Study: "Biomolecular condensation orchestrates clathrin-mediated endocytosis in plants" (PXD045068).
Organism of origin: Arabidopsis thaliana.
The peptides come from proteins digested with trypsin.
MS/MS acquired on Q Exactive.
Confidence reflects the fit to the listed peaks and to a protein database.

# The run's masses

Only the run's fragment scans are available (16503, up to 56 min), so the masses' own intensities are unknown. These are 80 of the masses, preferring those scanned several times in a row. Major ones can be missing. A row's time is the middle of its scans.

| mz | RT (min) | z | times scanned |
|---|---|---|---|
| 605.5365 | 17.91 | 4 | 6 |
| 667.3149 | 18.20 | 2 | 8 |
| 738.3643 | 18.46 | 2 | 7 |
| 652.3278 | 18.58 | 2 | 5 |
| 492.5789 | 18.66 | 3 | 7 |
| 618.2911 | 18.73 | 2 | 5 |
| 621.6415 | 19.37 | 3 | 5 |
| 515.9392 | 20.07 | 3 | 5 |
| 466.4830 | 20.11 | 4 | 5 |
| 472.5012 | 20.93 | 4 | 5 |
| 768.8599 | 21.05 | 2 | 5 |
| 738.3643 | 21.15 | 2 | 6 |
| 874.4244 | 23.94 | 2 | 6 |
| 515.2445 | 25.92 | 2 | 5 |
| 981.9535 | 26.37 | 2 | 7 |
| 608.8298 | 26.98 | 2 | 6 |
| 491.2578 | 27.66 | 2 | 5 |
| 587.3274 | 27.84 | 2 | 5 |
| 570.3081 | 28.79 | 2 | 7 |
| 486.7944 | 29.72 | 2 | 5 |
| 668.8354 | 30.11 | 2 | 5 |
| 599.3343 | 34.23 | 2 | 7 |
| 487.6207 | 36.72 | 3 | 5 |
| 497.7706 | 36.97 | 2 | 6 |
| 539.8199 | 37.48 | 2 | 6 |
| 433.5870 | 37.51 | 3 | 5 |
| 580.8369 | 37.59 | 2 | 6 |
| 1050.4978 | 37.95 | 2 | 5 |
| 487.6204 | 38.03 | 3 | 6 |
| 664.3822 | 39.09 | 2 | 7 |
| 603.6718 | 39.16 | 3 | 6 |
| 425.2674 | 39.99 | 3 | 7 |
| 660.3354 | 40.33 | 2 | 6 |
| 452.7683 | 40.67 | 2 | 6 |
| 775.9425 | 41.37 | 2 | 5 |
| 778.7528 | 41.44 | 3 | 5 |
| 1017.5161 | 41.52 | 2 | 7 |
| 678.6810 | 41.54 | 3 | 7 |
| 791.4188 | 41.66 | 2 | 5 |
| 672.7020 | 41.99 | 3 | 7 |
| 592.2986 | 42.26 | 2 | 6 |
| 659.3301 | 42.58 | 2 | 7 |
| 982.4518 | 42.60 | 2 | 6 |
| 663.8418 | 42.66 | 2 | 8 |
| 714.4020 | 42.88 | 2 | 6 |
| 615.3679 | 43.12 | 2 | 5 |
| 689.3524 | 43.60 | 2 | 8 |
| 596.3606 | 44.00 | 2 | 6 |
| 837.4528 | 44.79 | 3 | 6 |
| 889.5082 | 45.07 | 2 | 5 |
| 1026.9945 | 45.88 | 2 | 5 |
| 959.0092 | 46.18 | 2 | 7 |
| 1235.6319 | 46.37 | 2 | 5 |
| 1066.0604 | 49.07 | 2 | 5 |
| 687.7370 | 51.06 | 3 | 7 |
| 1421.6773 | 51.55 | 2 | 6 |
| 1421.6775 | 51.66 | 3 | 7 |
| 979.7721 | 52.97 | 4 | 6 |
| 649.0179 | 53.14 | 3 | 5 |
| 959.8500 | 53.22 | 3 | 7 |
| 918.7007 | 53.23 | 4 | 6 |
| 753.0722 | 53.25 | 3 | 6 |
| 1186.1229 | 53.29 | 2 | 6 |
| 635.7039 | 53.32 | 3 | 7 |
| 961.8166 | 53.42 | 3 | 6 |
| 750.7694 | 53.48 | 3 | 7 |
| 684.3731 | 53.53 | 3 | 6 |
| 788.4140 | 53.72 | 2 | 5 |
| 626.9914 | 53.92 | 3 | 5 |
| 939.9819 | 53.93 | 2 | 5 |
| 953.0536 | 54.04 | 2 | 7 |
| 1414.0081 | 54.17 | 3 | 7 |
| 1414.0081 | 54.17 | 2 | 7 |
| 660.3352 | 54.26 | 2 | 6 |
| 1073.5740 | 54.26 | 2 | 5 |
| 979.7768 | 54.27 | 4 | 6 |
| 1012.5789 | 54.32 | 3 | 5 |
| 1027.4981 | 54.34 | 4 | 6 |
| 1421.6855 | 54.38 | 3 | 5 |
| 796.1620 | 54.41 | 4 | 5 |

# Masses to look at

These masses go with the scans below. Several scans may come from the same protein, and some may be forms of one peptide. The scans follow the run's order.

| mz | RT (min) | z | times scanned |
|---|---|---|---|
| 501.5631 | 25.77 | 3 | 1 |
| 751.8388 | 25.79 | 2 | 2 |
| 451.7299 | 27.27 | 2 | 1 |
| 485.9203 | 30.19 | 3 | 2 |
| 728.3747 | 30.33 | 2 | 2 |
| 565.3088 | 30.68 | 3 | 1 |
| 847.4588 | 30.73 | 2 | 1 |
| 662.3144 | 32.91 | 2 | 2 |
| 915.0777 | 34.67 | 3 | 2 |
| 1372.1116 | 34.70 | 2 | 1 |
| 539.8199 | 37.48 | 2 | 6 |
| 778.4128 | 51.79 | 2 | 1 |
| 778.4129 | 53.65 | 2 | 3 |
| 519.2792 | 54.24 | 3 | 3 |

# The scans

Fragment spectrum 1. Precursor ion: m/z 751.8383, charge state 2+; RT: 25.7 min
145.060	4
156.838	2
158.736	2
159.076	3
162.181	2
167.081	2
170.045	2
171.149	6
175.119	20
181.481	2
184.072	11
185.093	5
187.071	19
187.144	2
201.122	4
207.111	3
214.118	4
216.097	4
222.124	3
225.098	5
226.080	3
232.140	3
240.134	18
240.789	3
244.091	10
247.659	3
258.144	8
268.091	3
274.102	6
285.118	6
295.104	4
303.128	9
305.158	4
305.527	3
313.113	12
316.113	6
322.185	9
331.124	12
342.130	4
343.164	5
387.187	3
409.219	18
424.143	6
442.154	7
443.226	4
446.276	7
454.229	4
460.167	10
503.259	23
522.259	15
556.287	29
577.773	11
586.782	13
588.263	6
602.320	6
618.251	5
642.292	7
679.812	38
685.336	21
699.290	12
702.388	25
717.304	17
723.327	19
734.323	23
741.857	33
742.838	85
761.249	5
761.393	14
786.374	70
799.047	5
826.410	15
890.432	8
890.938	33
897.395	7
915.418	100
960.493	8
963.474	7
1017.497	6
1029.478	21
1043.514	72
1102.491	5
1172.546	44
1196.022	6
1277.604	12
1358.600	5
Peak labels: y1 = 175.119 | y2 = 322.185 | y3 = 409.219 | y4 = 556.287 | y5 = 685.336 | y6 = 786.374 | y7 = 915.418 | y8 = 1043.514 | y8++ = 522.259 | y9 = 1172.546 | y9++ = 586.782 | y11++ = 679.812 | y12++ = 723.327 | b2 = 145.060 | b4 = 331.124 | b5 = 460.167 | b6 = 588.263 | b7 = 717.304 | y2-NH3 = 305.158 | y7-H2O = 897.395 | y9-H2O++ = 577.773 | y10-H2O++ = 642.292 | b3-H2O = 184.072 | b4-H2O = 313.113 | b5-H2O = 442.154 | b7-H2O = 699.290 | a4 = 303.128 | p-H2O++ = 742.838 | internal GE-CO = 159.076 | internal GE = 187.071 | internal EK-H2O = 240.134 | internal EK = 258.144 | internal SGE = 274.102 | internal GEE = 316.113 | internal EEK = 387.187
Hits:
* GSGEEKETEFSFR	99%
From: hypothetical protein (AXX17_At5g56720, A0A178UDG0)

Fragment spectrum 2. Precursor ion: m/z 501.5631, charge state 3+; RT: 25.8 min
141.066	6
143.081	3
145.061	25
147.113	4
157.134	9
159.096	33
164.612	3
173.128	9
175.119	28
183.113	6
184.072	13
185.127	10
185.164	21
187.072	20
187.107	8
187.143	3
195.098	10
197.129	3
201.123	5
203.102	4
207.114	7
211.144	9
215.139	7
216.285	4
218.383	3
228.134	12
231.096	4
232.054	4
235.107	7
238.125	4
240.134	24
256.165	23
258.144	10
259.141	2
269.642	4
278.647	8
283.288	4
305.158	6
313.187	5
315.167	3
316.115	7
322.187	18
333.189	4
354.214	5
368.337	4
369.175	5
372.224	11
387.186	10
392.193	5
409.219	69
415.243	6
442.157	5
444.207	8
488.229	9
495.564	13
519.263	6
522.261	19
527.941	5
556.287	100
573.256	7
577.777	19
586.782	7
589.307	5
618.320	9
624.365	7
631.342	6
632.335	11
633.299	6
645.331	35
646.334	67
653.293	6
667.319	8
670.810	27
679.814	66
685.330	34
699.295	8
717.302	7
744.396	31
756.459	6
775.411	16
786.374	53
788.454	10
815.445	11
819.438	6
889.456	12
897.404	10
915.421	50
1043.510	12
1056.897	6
The same neutral mass as scan 1, at another charge and at about the same time. Recurring here: scan 1's y4, y5, y6, y7, y8, y8++, y9++ and y11++.
Peak labels: y1 = 175.119 | y2 = 322.187 | y3 = 409.219 | y4 = 556.287 | y4++ = 278.647 | y5 = 685.330 | y6 = 786.374 | y7 = 915.421 | y8 = 1043.510 | y8++ = 522.261 | y9++ = 586.782 | y11++ = 679.814 | b2 = 145.061 | b7 = 717.302 | y2-NH3 = 305.158 | y3-NH3 = 392.193 | y4-H2O++ = 269.642 | y5-H2O = 667.319 | y7-H2O = 897.404 | y9-H2O++ = 577.777 | y11-H2O++ = 670.810 | b3-H2O = 184.072 | b5-H2O = 442.157 | b7-H2O = 699.295 | p-H2O+++ = 495.564 | internal GE = 187.072 | internal ET-CO = 203.102 | internal FS-CO = 207.114 | internal ET = 231.096 | internal FS = 235.107 | internal EK-H2O = 240.134 | internal EK = 258.144 | internal GEE = 316.115 | internal EEK-H2O = 369.175 | internal EEK = 387.186 | internal GEEK = 444.207
Hits:
* GSGEEKETEFSFR	99%
From: hypothetical protein (AXX17_At5g56720, A0A178UDG0)

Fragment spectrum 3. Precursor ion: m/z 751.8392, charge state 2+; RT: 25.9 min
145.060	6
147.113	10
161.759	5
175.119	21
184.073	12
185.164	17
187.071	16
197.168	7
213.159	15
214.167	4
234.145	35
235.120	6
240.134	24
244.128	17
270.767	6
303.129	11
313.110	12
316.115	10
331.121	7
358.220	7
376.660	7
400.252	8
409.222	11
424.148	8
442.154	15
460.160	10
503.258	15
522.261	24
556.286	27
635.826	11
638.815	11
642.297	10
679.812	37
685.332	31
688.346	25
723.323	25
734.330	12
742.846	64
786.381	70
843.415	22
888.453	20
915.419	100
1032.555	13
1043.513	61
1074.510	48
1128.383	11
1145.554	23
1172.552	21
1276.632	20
The same precursor as scan 1 and at about the same time. Shared peaks include that scan's y5, y6, y7, y8, y8++, y9, y11++ and y12++.
Peak labels: y1 = 175.119 | y3 = 409.222 | y4 = 556.286 | y5 = 685.332 | y6 = 786.381 | y7 = 915.419 | y8 = 1043.513 | y8++ = 522.261 | y9 = 1172.552 | y11++ = 679.812 | y12++ = 723.323 | b2 = 145.060 | b4 = 331.121 | b5 = 460.160 | y10-H2O++ = 642.297 | b3-H2O = 184.073 | b4-H2O = 313.110 | b5-H2O = 442.154 | a4 = 303.129 | p-H2O++ = 742.846 | internal GE = 187.071 | internal GEE = 316.115
Hits:
* GSGEEKETEFSFR	99%
From: hypothetical protein (AXX17_At5g56720, A0A178UDG0)

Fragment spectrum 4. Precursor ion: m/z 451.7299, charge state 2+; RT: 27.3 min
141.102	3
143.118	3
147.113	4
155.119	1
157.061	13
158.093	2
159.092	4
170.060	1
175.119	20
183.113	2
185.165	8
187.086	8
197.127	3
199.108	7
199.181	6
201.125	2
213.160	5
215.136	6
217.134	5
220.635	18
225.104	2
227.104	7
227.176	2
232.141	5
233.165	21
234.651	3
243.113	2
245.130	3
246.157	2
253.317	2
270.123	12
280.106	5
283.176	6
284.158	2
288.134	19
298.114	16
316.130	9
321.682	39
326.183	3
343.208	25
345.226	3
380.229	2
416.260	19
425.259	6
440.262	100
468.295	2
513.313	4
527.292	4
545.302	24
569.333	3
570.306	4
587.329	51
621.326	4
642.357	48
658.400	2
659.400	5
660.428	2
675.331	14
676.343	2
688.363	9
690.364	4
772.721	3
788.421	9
Peak labels: y1 = 175.119 | y2 = 246.157 | y3 = 343.208 | y4 = 440.262 | y4++ = 220.635 | y5 = 587.329 | b2 = 316.130 | y1-NH3 = 158.093 | y3-NH3 = 326.183 | y5-NH3 = 570.306 | a2 = 288.134 | internal FP-CO = 217.134 | internal FP = 245.130 | imm W = 159.092
Hits:
* EWFPPAR	99%
From: hypothetical protein (AXX17_At5g56720, A0A178UDG0)
Probable co-eluting peptide: FIPEAIGR, charge 2, m/z 451.76; its peaks: y2 = 232.141 | y3 = 345.226 | y4 = 416.260 | y5 = 545.302 | y6 = 642.357

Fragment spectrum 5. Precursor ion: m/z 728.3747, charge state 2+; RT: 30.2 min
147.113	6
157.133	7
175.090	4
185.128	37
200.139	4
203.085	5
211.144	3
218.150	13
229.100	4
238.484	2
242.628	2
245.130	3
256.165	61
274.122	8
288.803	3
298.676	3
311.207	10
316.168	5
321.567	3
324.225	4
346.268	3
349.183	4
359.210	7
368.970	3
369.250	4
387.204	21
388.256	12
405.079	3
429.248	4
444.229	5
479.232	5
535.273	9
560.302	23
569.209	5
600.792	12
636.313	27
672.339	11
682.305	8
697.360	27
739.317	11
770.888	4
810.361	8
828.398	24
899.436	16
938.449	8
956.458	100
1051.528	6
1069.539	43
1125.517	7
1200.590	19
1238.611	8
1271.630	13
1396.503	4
Peak labels: y1 = 147.113 | y2 = 218.150 | y4 = 388.256 | y6 = 560.302 | y7 = 697.360 | y7++ = 349.183 | y8 = 828.398 | y9 = 899.436 | y10 = 956.458 | y11 = 1069.539 | y11++ = 535.273 | y12 = 1200.590 | y12++ = 600.792 | y13 = 1271.630 | y13++ = 636.313 | b2 = 185.128 | b3 = 256.165 | b4 = 387.204 | b12 = 1125.517 | b13 = 1238.611 | y2-H2O = 200.139 | y10-H2O = 938.449 | y11-H2O = 1051.528 | a2 = 157.133 | a4 = 359.210 | internal AM-CO = 175.090 | internal AM = 203.085 | internal ML = 245.130 | internal AAM = 274.122 | internal AML = 316.168
Hits:
* LAAMLGAMHGDGIAK	99%
From: hypothetical protein (AXX17_At5g56720, A0A178UDG0)

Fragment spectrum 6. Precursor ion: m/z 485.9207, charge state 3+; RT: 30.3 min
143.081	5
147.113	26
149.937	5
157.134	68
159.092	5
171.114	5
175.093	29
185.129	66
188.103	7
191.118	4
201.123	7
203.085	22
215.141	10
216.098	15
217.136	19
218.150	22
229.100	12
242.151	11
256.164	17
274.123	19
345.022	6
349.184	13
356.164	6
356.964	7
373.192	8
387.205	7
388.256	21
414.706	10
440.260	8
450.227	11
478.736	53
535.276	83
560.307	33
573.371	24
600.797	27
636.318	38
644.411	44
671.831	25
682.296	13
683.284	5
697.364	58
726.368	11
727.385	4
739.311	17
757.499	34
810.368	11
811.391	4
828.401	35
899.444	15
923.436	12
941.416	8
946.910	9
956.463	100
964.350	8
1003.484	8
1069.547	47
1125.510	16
The same neutral mass as scan 5, in a different charge state and at about the same time. Shared peaks include scan 5's y7++, y8, y9, y10, y11, y11++, y12++ and y13++.
Peak labels: y1 = 147.113 | y2 = 218.150 | y4 = 388.256 | y6 = 560.307 | y7 = 697.364 | y7++ = 349.184 | y8 = 828.401 | y8++ = 414.706 | y9 = 899.444 | y9++ = 450.227 | y10 = 956.463 | y10++ = 478.736 | y11 = 1069.547 | y11++ = 535.276 | y12++ = 600.797 | y13++ = 636.318 | y14++ = 671.831 | b2 = 185.129 | b3 = 256.164 | b4 = 387.205 | b12 = 1125.510 | y2-NH3 = 201.123 | y8-NH3 = 811.391 | a2 = 157.134 | internal AA = 143.081 | internal LG = 171.114 | internal AM = 203.085 | internal LGA = 242.151 | internal AAM = 274.123 | internal AMLG = 373.192
Hits:
* LAAMLGAMHGDGIAK	99%
From: hypothetical protein (AXX17_At5g56720, A0A178UDG0)

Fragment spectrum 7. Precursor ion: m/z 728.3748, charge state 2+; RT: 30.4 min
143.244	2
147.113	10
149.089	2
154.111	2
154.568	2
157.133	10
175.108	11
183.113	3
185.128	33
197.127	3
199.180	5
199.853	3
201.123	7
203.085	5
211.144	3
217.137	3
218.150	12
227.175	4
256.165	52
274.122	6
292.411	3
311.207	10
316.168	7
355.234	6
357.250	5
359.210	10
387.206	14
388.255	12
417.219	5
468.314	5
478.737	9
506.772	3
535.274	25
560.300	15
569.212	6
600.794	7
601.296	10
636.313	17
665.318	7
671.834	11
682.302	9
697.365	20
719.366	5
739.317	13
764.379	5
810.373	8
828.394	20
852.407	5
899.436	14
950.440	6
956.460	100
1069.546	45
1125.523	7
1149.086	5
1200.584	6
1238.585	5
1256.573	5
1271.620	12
Same precursor as scan 5 and at about the same time. Recurring here: that scan's y9, y10, y11, y11++, y12, y12++, y13 and y13++.
Peak labels: y1 = 147.113 | y2 = 218.150 | y4 = 388.255 | y6 = 560.300 | y7 = 697.365 | y8 = 828.394 | y9 = 899.436 | y10 = 956.460 | y10++ = 478.737 | y11 = 1069.546 | y11++ = 535.274 | y12 = 1200.584 | y12++ = 600.794 | y13 = 1271.620 | y13++ = 636.313 | y14++ = 671.834 | b2 = 185.128 | b3 = 256.165 | b4 = 387.206 | b12 = 1125.523 | b13 = 1238.585 | y2-NH3 = 201.123 | a2 = 157.133 | a4 = 359.210 | p-H2O++ = 719.366 | internal AM = 203.085 | internal AAM = 274.122 | internal AML = 316.168 | y12++ 13C = 601.296
Hits:
* LAAMLGAMHGDGIAK	99%
From: hypothetical protein (AXX17_At5g56720, A0A178UDG0)

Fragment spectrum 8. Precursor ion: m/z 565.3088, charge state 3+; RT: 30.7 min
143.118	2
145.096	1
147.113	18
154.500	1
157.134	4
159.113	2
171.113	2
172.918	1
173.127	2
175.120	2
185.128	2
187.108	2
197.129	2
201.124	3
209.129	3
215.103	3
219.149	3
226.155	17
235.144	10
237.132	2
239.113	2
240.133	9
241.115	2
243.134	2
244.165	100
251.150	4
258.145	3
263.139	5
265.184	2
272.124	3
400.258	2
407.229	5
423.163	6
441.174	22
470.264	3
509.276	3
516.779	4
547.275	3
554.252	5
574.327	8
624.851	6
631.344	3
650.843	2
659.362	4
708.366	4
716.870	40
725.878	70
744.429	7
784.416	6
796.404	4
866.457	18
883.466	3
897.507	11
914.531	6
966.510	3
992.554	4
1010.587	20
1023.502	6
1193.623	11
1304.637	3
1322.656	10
Peak labels: y1 = 147.113 | y2 = 244.165 | y5 = 547.275 | b2 = 258.145 | b8 = 784.416 | b9 = 897.507 | b10 = 1010.587 | b11++ = 574.327 | b12++ = 624.851 | b14++ = 725.878 | y2-H2O = 226.155 | y4-NH3++ = 215.103 | b2-H2O = 240.133 | b2-NH3 = 241.115 | b6-NH3++ = 263.139 | b13-H2O++ = 659.362 | b14-H2O++ = 716.870 | internal GL-CO = 143.118 | internal GL = 171.113 | internal HT = 239.113 | internal LE = 243.134 | internal LH = 251.150 | internal HTSD = 441.174
Hits:
* KEGLGGLELLHTSDPK	99%
From: hypothetical protein (AXX17_At5g56720, A0A178UDG0)

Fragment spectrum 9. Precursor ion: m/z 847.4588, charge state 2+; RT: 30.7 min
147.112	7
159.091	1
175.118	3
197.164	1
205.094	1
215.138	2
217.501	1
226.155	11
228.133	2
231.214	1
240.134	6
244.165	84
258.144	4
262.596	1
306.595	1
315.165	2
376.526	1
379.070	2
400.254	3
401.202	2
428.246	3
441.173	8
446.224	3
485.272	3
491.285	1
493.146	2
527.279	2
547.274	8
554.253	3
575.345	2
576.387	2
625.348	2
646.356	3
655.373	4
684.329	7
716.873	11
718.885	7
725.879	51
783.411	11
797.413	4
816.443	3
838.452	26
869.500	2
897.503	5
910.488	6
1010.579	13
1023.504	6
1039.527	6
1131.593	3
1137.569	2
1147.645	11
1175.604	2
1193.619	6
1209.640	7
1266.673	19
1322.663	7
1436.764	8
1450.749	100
The same neutral mass as scan 8, in a different charge state and at about the same time. The peaks in common include that scan's b2, b9, b10, b14++, y1, y2 and y5.
Peak labels: y1 = 147.112 | y2 = 244.165 | y4 = 446.224 | y5 = 547.274 | y6 = 684.329 | y7 = 797.413 | y8 = 910.488 | y9 = 1039.527 | y11 = 1209.640 | y12 = 1266.673 | y14 = 1436.764 | y14++ = 718.885 | y15++ = 783.411 | b2 = 258.144 | b3 = 315.165 | b4 = 428.246 | b5 = 485.272 | b7 = 655.373 | b9 = 897.503 | b10 = 1010.579 | b11 = 1147.645 | b14 = 1450.749 | b14++ = 725.879 | y2-H2O = 226.155 | b2-H2O = 240.134 | b14-H2O++ = 716.873 | a4 = 400.254 | p-H2O++ = 838.452 | internal GLG = 228.133 | internal HTSD = 441.173
Hits:
* KEGLGGLELLHTSDPK	99%
From: hypothetical protein (AXX17_At5g56720, A0A178UDG0)

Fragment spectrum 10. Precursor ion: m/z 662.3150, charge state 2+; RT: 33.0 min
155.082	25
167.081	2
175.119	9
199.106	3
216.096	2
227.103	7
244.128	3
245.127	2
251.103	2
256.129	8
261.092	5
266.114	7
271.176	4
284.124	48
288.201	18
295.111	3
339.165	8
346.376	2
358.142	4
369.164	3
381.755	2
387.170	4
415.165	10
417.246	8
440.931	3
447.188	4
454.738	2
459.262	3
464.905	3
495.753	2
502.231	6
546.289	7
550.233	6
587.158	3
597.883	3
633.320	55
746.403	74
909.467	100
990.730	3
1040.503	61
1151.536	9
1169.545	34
Peak labels: y1 = 175.119 | y2 = 288.201 | y3 = 417.246 | y4 = 546.289 | y5 = 633.320 | y6 = 746.403 | y7 = 909.467 | y8 = 1040.503 | y9 = 1169.545 | b2 = 155.082 | b3 = 284.124 | b4 = 415.165 | y2-NH3 = 271.176 | y9-H2O = 1151.536 | b3-H2O = 266.114 | a3 = 256.129 | a4 = 387.170 | internal PE-CO = 199.106 | internal PE = 227.103 | internal EM = 261.092 | internal MY = 295.111 | internal PEM = 358.142
Hits:
* GPEMYISEEIR	99%
From: hypothetical protein (AXX17_At5g56720, A0A178UDG0)

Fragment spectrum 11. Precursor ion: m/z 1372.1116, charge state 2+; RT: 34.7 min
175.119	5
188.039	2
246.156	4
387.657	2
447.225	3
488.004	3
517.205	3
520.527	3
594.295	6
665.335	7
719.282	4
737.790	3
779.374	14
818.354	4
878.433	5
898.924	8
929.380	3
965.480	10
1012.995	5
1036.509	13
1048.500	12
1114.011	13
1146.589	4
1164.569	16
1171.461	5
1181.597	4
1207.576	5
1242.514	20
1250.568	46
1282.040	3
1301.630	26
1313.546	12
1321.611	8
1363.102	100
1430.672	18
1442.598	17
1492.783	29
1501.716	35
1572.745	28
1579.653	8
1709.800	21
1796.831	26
Peak labels: y1 = 175.119 | y2 = 246.156 | y4 = 447.225 | y5 = 594.295 | y6 = 665.335 | y7 = 779.374 | y8 = 878.433 | y9 = 965.480 | y10 = 1036.509 | y11 = 1164.569 | y12 = 1301.630 | y13 = 1430.672 | y14 = 1501.716 | y15 = 1572.745 | y16 = 1709.800 | y17 = 1796.831 | y17++ = 898.924 | y19++ = 1012.995 | y20++ = 1048.500 | y21++ = 1114.011 | y23++ = 1250.568 | b5 = 517.205 | b7 = 719.282 | b8 = 818.354 | b11 = 1171.461 | b12 = 1242.514 | b13 = 1313.546 | b14 = 1442.598 | b15 = 1579.653 | b9-H2O = 929.380 | p-H2O++ = 1363.102
Hits:
* GADSWMAVESHAAEHQASVNAFSNAR	99%
From: hypothetical protein (AXX17_At5g56720, A0A178UDG0)

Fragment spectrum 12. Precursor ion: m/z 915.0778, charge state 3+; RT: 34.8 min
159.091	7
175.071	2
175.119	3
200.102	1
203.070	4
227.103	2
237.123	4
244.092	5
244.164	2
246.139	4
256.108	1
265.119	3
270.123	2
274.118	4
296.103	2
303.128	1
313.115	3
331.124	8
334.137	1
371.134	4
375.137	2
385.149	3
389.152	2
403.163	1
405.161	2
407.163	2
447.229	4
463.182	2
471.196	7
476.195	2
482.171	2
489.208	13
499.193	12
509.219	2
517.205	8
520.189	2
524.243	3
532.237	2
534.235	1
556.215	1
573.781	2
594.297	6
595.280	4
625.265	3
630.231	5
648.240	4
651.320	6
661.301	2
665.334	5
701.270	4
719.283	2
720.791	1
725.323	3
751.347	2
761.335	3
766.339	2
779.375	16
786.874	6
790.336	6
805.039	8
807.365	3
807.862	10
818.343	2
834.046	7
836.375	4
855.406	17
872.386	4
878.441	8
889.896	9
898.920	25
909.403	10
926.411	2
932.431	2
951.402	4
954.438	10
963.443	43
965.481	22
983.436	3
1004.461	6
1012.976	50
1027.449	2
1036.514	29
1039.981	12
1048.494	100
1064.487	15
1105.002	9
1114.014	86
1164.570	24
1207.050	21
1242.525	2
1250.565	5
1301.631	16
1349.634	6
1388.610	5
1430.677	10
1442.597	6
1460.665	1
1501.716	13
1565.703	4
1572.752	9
Same neutral mass as scan 11, at another charge and at about the same time. Recurring here: that scan's y13, y14, y15, y17++, y19++, y20++, y21++ and y23++.
Peak labels: y1 = 175.119 | y4 = 447.229 | y5 = 594.297 | y6 = 665.334 | y7 = 779.375 | y8 = 878.441 | y9 = 965.481 | y10 = 1036.514 | y11 = 1164.570 | y12 = 1301.631 | y12++ = 651.320 | y13 = 1430.677 | y14 = 1501.716 | y14++ = 751.347 | y15 = 1572.752 | y15++ = 786.874 | y16++ = 855.406 | y17++ = 898.920 | y18++ = 963.443 | y19++ = 1012.976 | y20++ = 1048.494 | y21++ = 1114.014 | y22++ = 1207.050 | y23++ = 1250.565 | y23+++ = 834.046 | y24+++ = 872.386 | b3 = 244.092 | b4 = 331.124 | b5 = 517.205 | b6 = 648.240 | b7 = 719.283 | b8 = 818.343 | b12 = 1242.525 | b14 = 1442.597 | b15++ = 790.336 | y11-H2O++ = 573.781 | y18-H2O++ = 954.438 | y19-NH3++ = 1004.461 | y20-NH3++ = 1039.981 | y21-H2O++ = 1105.002 | b4-H2O = 313.115 | b5-H2O = 499.193 | b6-H2O = 630.231 | b7-H2O = 701.270 | a4 = 303.128 | a5 = 489.208 | p-NH3+++ = 909.403 | internal QA = 200.102 | internal SW-H2O = 256.108 | internal SW = 274.118 | internal SWM = 405.161 | internal SWMA = 476.195 | imm W = 159.091
Hits:
* GADSWMAVESHAAEHQASVNAFSNAR	99%
From: hypothetical protein (AXX17_At5g56720, A0A178UDG0)

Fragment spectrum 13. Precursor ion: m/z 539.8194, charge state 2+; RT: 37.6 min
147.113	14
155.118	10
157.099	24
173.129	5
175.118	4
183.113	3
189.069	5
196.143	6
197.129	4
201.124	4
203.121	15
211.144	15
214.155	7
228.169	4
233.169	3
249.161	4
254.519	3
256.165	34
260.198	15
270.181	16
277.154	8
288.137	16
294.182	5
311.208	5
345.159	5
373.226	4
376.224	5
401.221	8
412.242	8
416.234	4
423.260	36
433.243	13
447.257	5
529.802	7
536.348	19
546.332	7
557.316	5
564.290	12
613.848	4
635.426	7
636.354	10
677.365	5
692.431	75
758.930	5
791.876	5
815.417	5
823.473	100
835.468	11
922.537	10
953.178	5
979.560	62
Peak labels: y1 = 147.113 | y2 = 260.198 | y3 = 423.260 | y4 = 536.348 | y6 = 692.431 | y7 = 823.473 | y7++ = 412.242 | y8 = 922.537 | y9 = 979.560 | b2 = 157.099 | b3 = 256.165 | a3 = 228.169 | internal MG = 189.069 | internal IY-CO = 249.161 | internal GVI = 270.181 | internal IY = 277.154 | internal GVM = 288.137 | internal GVMG = 345.159 | internal VIY = 376.224 | internal MGVI = 401.221 | internal GVIY = 433.243
Hits:
* VGVMGVIYLK	99%
From: hypothetical protein (AXX17_At5g56720, A0A178UDG0)

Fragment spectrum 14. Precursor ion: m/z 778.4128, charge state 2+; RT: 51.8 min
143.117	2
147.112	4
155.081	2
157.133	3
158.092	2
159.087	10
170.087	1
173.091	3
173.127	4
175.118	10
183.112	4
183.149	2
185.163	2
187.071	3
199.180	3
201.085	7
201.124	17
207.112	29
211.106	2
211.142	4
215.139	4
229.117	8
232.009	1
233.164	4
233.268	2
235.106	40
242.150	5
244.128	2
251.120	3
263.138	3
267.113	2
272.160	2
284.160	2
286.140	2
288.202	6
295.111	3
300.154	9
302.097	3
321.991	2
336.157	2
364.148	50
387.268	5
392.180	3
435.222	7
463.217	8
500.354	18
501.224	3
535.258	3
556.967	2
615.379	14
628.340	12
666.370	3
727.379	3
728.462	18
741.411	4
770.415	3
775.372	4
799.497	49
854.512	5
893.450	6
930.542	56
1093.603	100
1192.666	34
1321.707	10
Peak labels: y1 = 175.118 | y2 = 288.202 | y3 = 387.268 | y4 = 500.354 | y5 = 615.379 | y6 = 728.462 | y7 = 799.497 | y8 = 930.542 | y9 = 1093.603 | y10 = 1192.666 | y11 = 1321.707 | b2 = 235.106 | b3 = 364.148 | b4 = 463.217 | y1-NH3 = 158.092 | a2 = 207.112 | a3 = 336.157 | a4 = 435.222 | internal AE-CO = 173.091 | internal AE = 201.085 | internal EV-CO = 201.124 | internal EV-H2O = 211.106 | internal EV = 229.117 | internal VY = 263.138 | internal YM-CO = 267.113 | internal YM = 295.111 | internal AEV = 300.154 | internal EVY = 392.180
Hits:
* YAEVYMALDIVLR	99%
From: hypothetical protein (AXX17_At5g56720, A0A178UDG0)

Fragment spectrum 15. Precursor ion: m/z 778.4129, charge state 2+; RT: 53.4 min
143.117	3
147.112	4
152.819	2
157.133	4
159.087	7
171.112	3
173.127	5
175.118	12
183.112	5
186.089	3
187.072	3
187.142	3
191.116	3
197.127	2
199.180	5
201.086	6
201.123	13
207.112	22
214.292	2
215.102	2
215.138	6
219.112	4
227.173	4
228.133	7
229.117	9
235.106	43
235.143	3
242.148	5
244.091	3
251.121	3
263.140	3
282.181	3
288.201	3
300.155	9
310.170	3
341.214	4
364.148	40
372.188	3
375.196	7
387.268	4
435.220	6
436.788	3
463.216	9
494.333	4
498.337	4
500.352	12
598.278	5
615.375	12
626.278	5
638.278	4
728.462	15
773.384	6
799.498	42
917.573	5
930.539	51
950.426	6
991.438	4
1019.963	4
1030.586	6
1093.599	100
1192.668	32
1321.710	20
Same precursor as scan 14, but 2 min later. Recurring here: that scan's y4, y5, y6, y7, y8, y9, y10 and y11.
Peak labels: y1 = 175.118 | y2 = 288.201 | y3 = 387.268 | y4 = 500.352 | y5 = 615.375 | y6 = 728.462 | y7 = 799.498 | y8 = 930.539 | y9 = 1093.599 | y10 = 1192.668 | y11 = 1321.710 | b2 = 235.106 | b3 = 364.148 | b4 = 463.216 | b5 = 626.278 | a2 = 207.112 | a4 = 435.220 | internal AE = 201.086 | internal EV-CO = 201.123 | internal EV = 229.117 | internal VY-CO = 235.143 | internal VY = 263.140 | internal AEV = 300.155
Hits:
* YAEVYMALDIVLR	99%
From: hypothetical protein (AXX17_At5g56720, A0A178UDG0)

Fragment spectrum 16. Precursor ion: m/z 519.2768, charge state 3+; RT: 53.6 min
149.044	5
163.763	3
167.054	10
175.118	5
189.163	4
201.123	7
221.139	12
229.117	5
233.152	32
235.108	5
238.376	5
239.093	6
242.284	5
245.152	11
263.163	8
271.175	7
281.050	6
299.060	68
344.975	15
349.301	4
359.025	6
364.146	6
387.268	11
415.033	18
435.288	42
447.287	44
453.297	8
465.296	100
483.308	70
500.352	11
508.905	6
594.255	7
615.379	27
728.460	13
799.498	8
The same neutral mass as scan 14, in a different charge state, but 2 min later. Shared peaks include that scan's b2, b3, y1, y3, y4, y5, y6 and y7.
Peak labels: y1 = 175.118 | y3 = 387.268 | y4 = 500.352 | y5 = 615.379 | y6 = 728.460 | y7 = 799.498 | b2 = 235.108 | b3 = 364.146 | y2-NH3 = 271.175
Hits:
* YAEVYMALDIVLR	99%
From: hypothetical protein (AXX17_At5g56720, A0A178UDG0)

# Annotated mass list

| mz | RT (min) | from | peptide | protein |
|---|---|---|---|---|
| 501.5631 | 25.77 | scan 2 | GSGEEKETEFSFR | hypothetical protein (A0A178UDG0) |
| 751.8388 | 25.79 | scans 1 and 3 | GSGEEKETEFSFR | hypothetical protein (A0A178UDG0) |
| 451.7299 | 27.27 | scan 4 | EWFPPAR | hypothetical protein (A0A178UDG0) |
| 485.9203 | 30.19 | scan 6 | LAAMLGAMHGDGIAK | hypothetical protein (A0A178UDG0) |
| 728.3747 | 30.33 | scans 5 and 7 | LAAMLGAMHGDGIAK | hypothetical protein (A0A178UDG0) |
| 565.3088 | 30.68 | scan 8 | KEGLGGLELLHTSDPK | hypothetical protein (A0A178UDG0) |
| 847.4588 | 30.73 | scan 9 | KEGLGGLELLHTSDPK | hypothetical protein (A0A178UDG0) |
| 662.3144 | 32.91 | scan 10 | GPEMYISEEIR | hypothetical protein (A0A178UDG0) |
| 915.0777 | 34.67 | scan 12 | GADSWMAVESHAAEHQASVNAFSNAR | hypothetical protein (A0A178UDG0) |
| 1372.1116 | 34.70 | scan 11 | GADSWMAVESHAAEHQASVNAFSNAR | hypothetical protein (A0A178UDG0) |
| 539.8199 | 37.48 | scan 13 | VGVMGVIYLK | hypothetical protein (A0A178UDG0) |
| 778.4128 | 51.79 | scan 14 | YAEVYMALDIVLR | hypothetical protein (A0A178UDG0) |
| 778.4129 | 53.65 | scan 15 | YAEVYMALDIVLR | hypothetical protein (A0A178UDG0) |
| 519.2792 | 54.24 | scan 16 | YAEVYMALDIVLR | hypothetical protein (A0A178UDG0) |

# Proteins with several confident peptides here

- Scans 1, 2, 3, 4, 5, 6, 7, 8, 9, 10, 11, 12, 13, 14, 15 and 16: 8 peptides of hypothetical protein (AXX17_At5g56720, A0A178UDG0). These scans cover residues 22-28, 161-173, 180-194, 208-233, 373-388, 409-419, 430-439 and 445-457 of its 646 residues.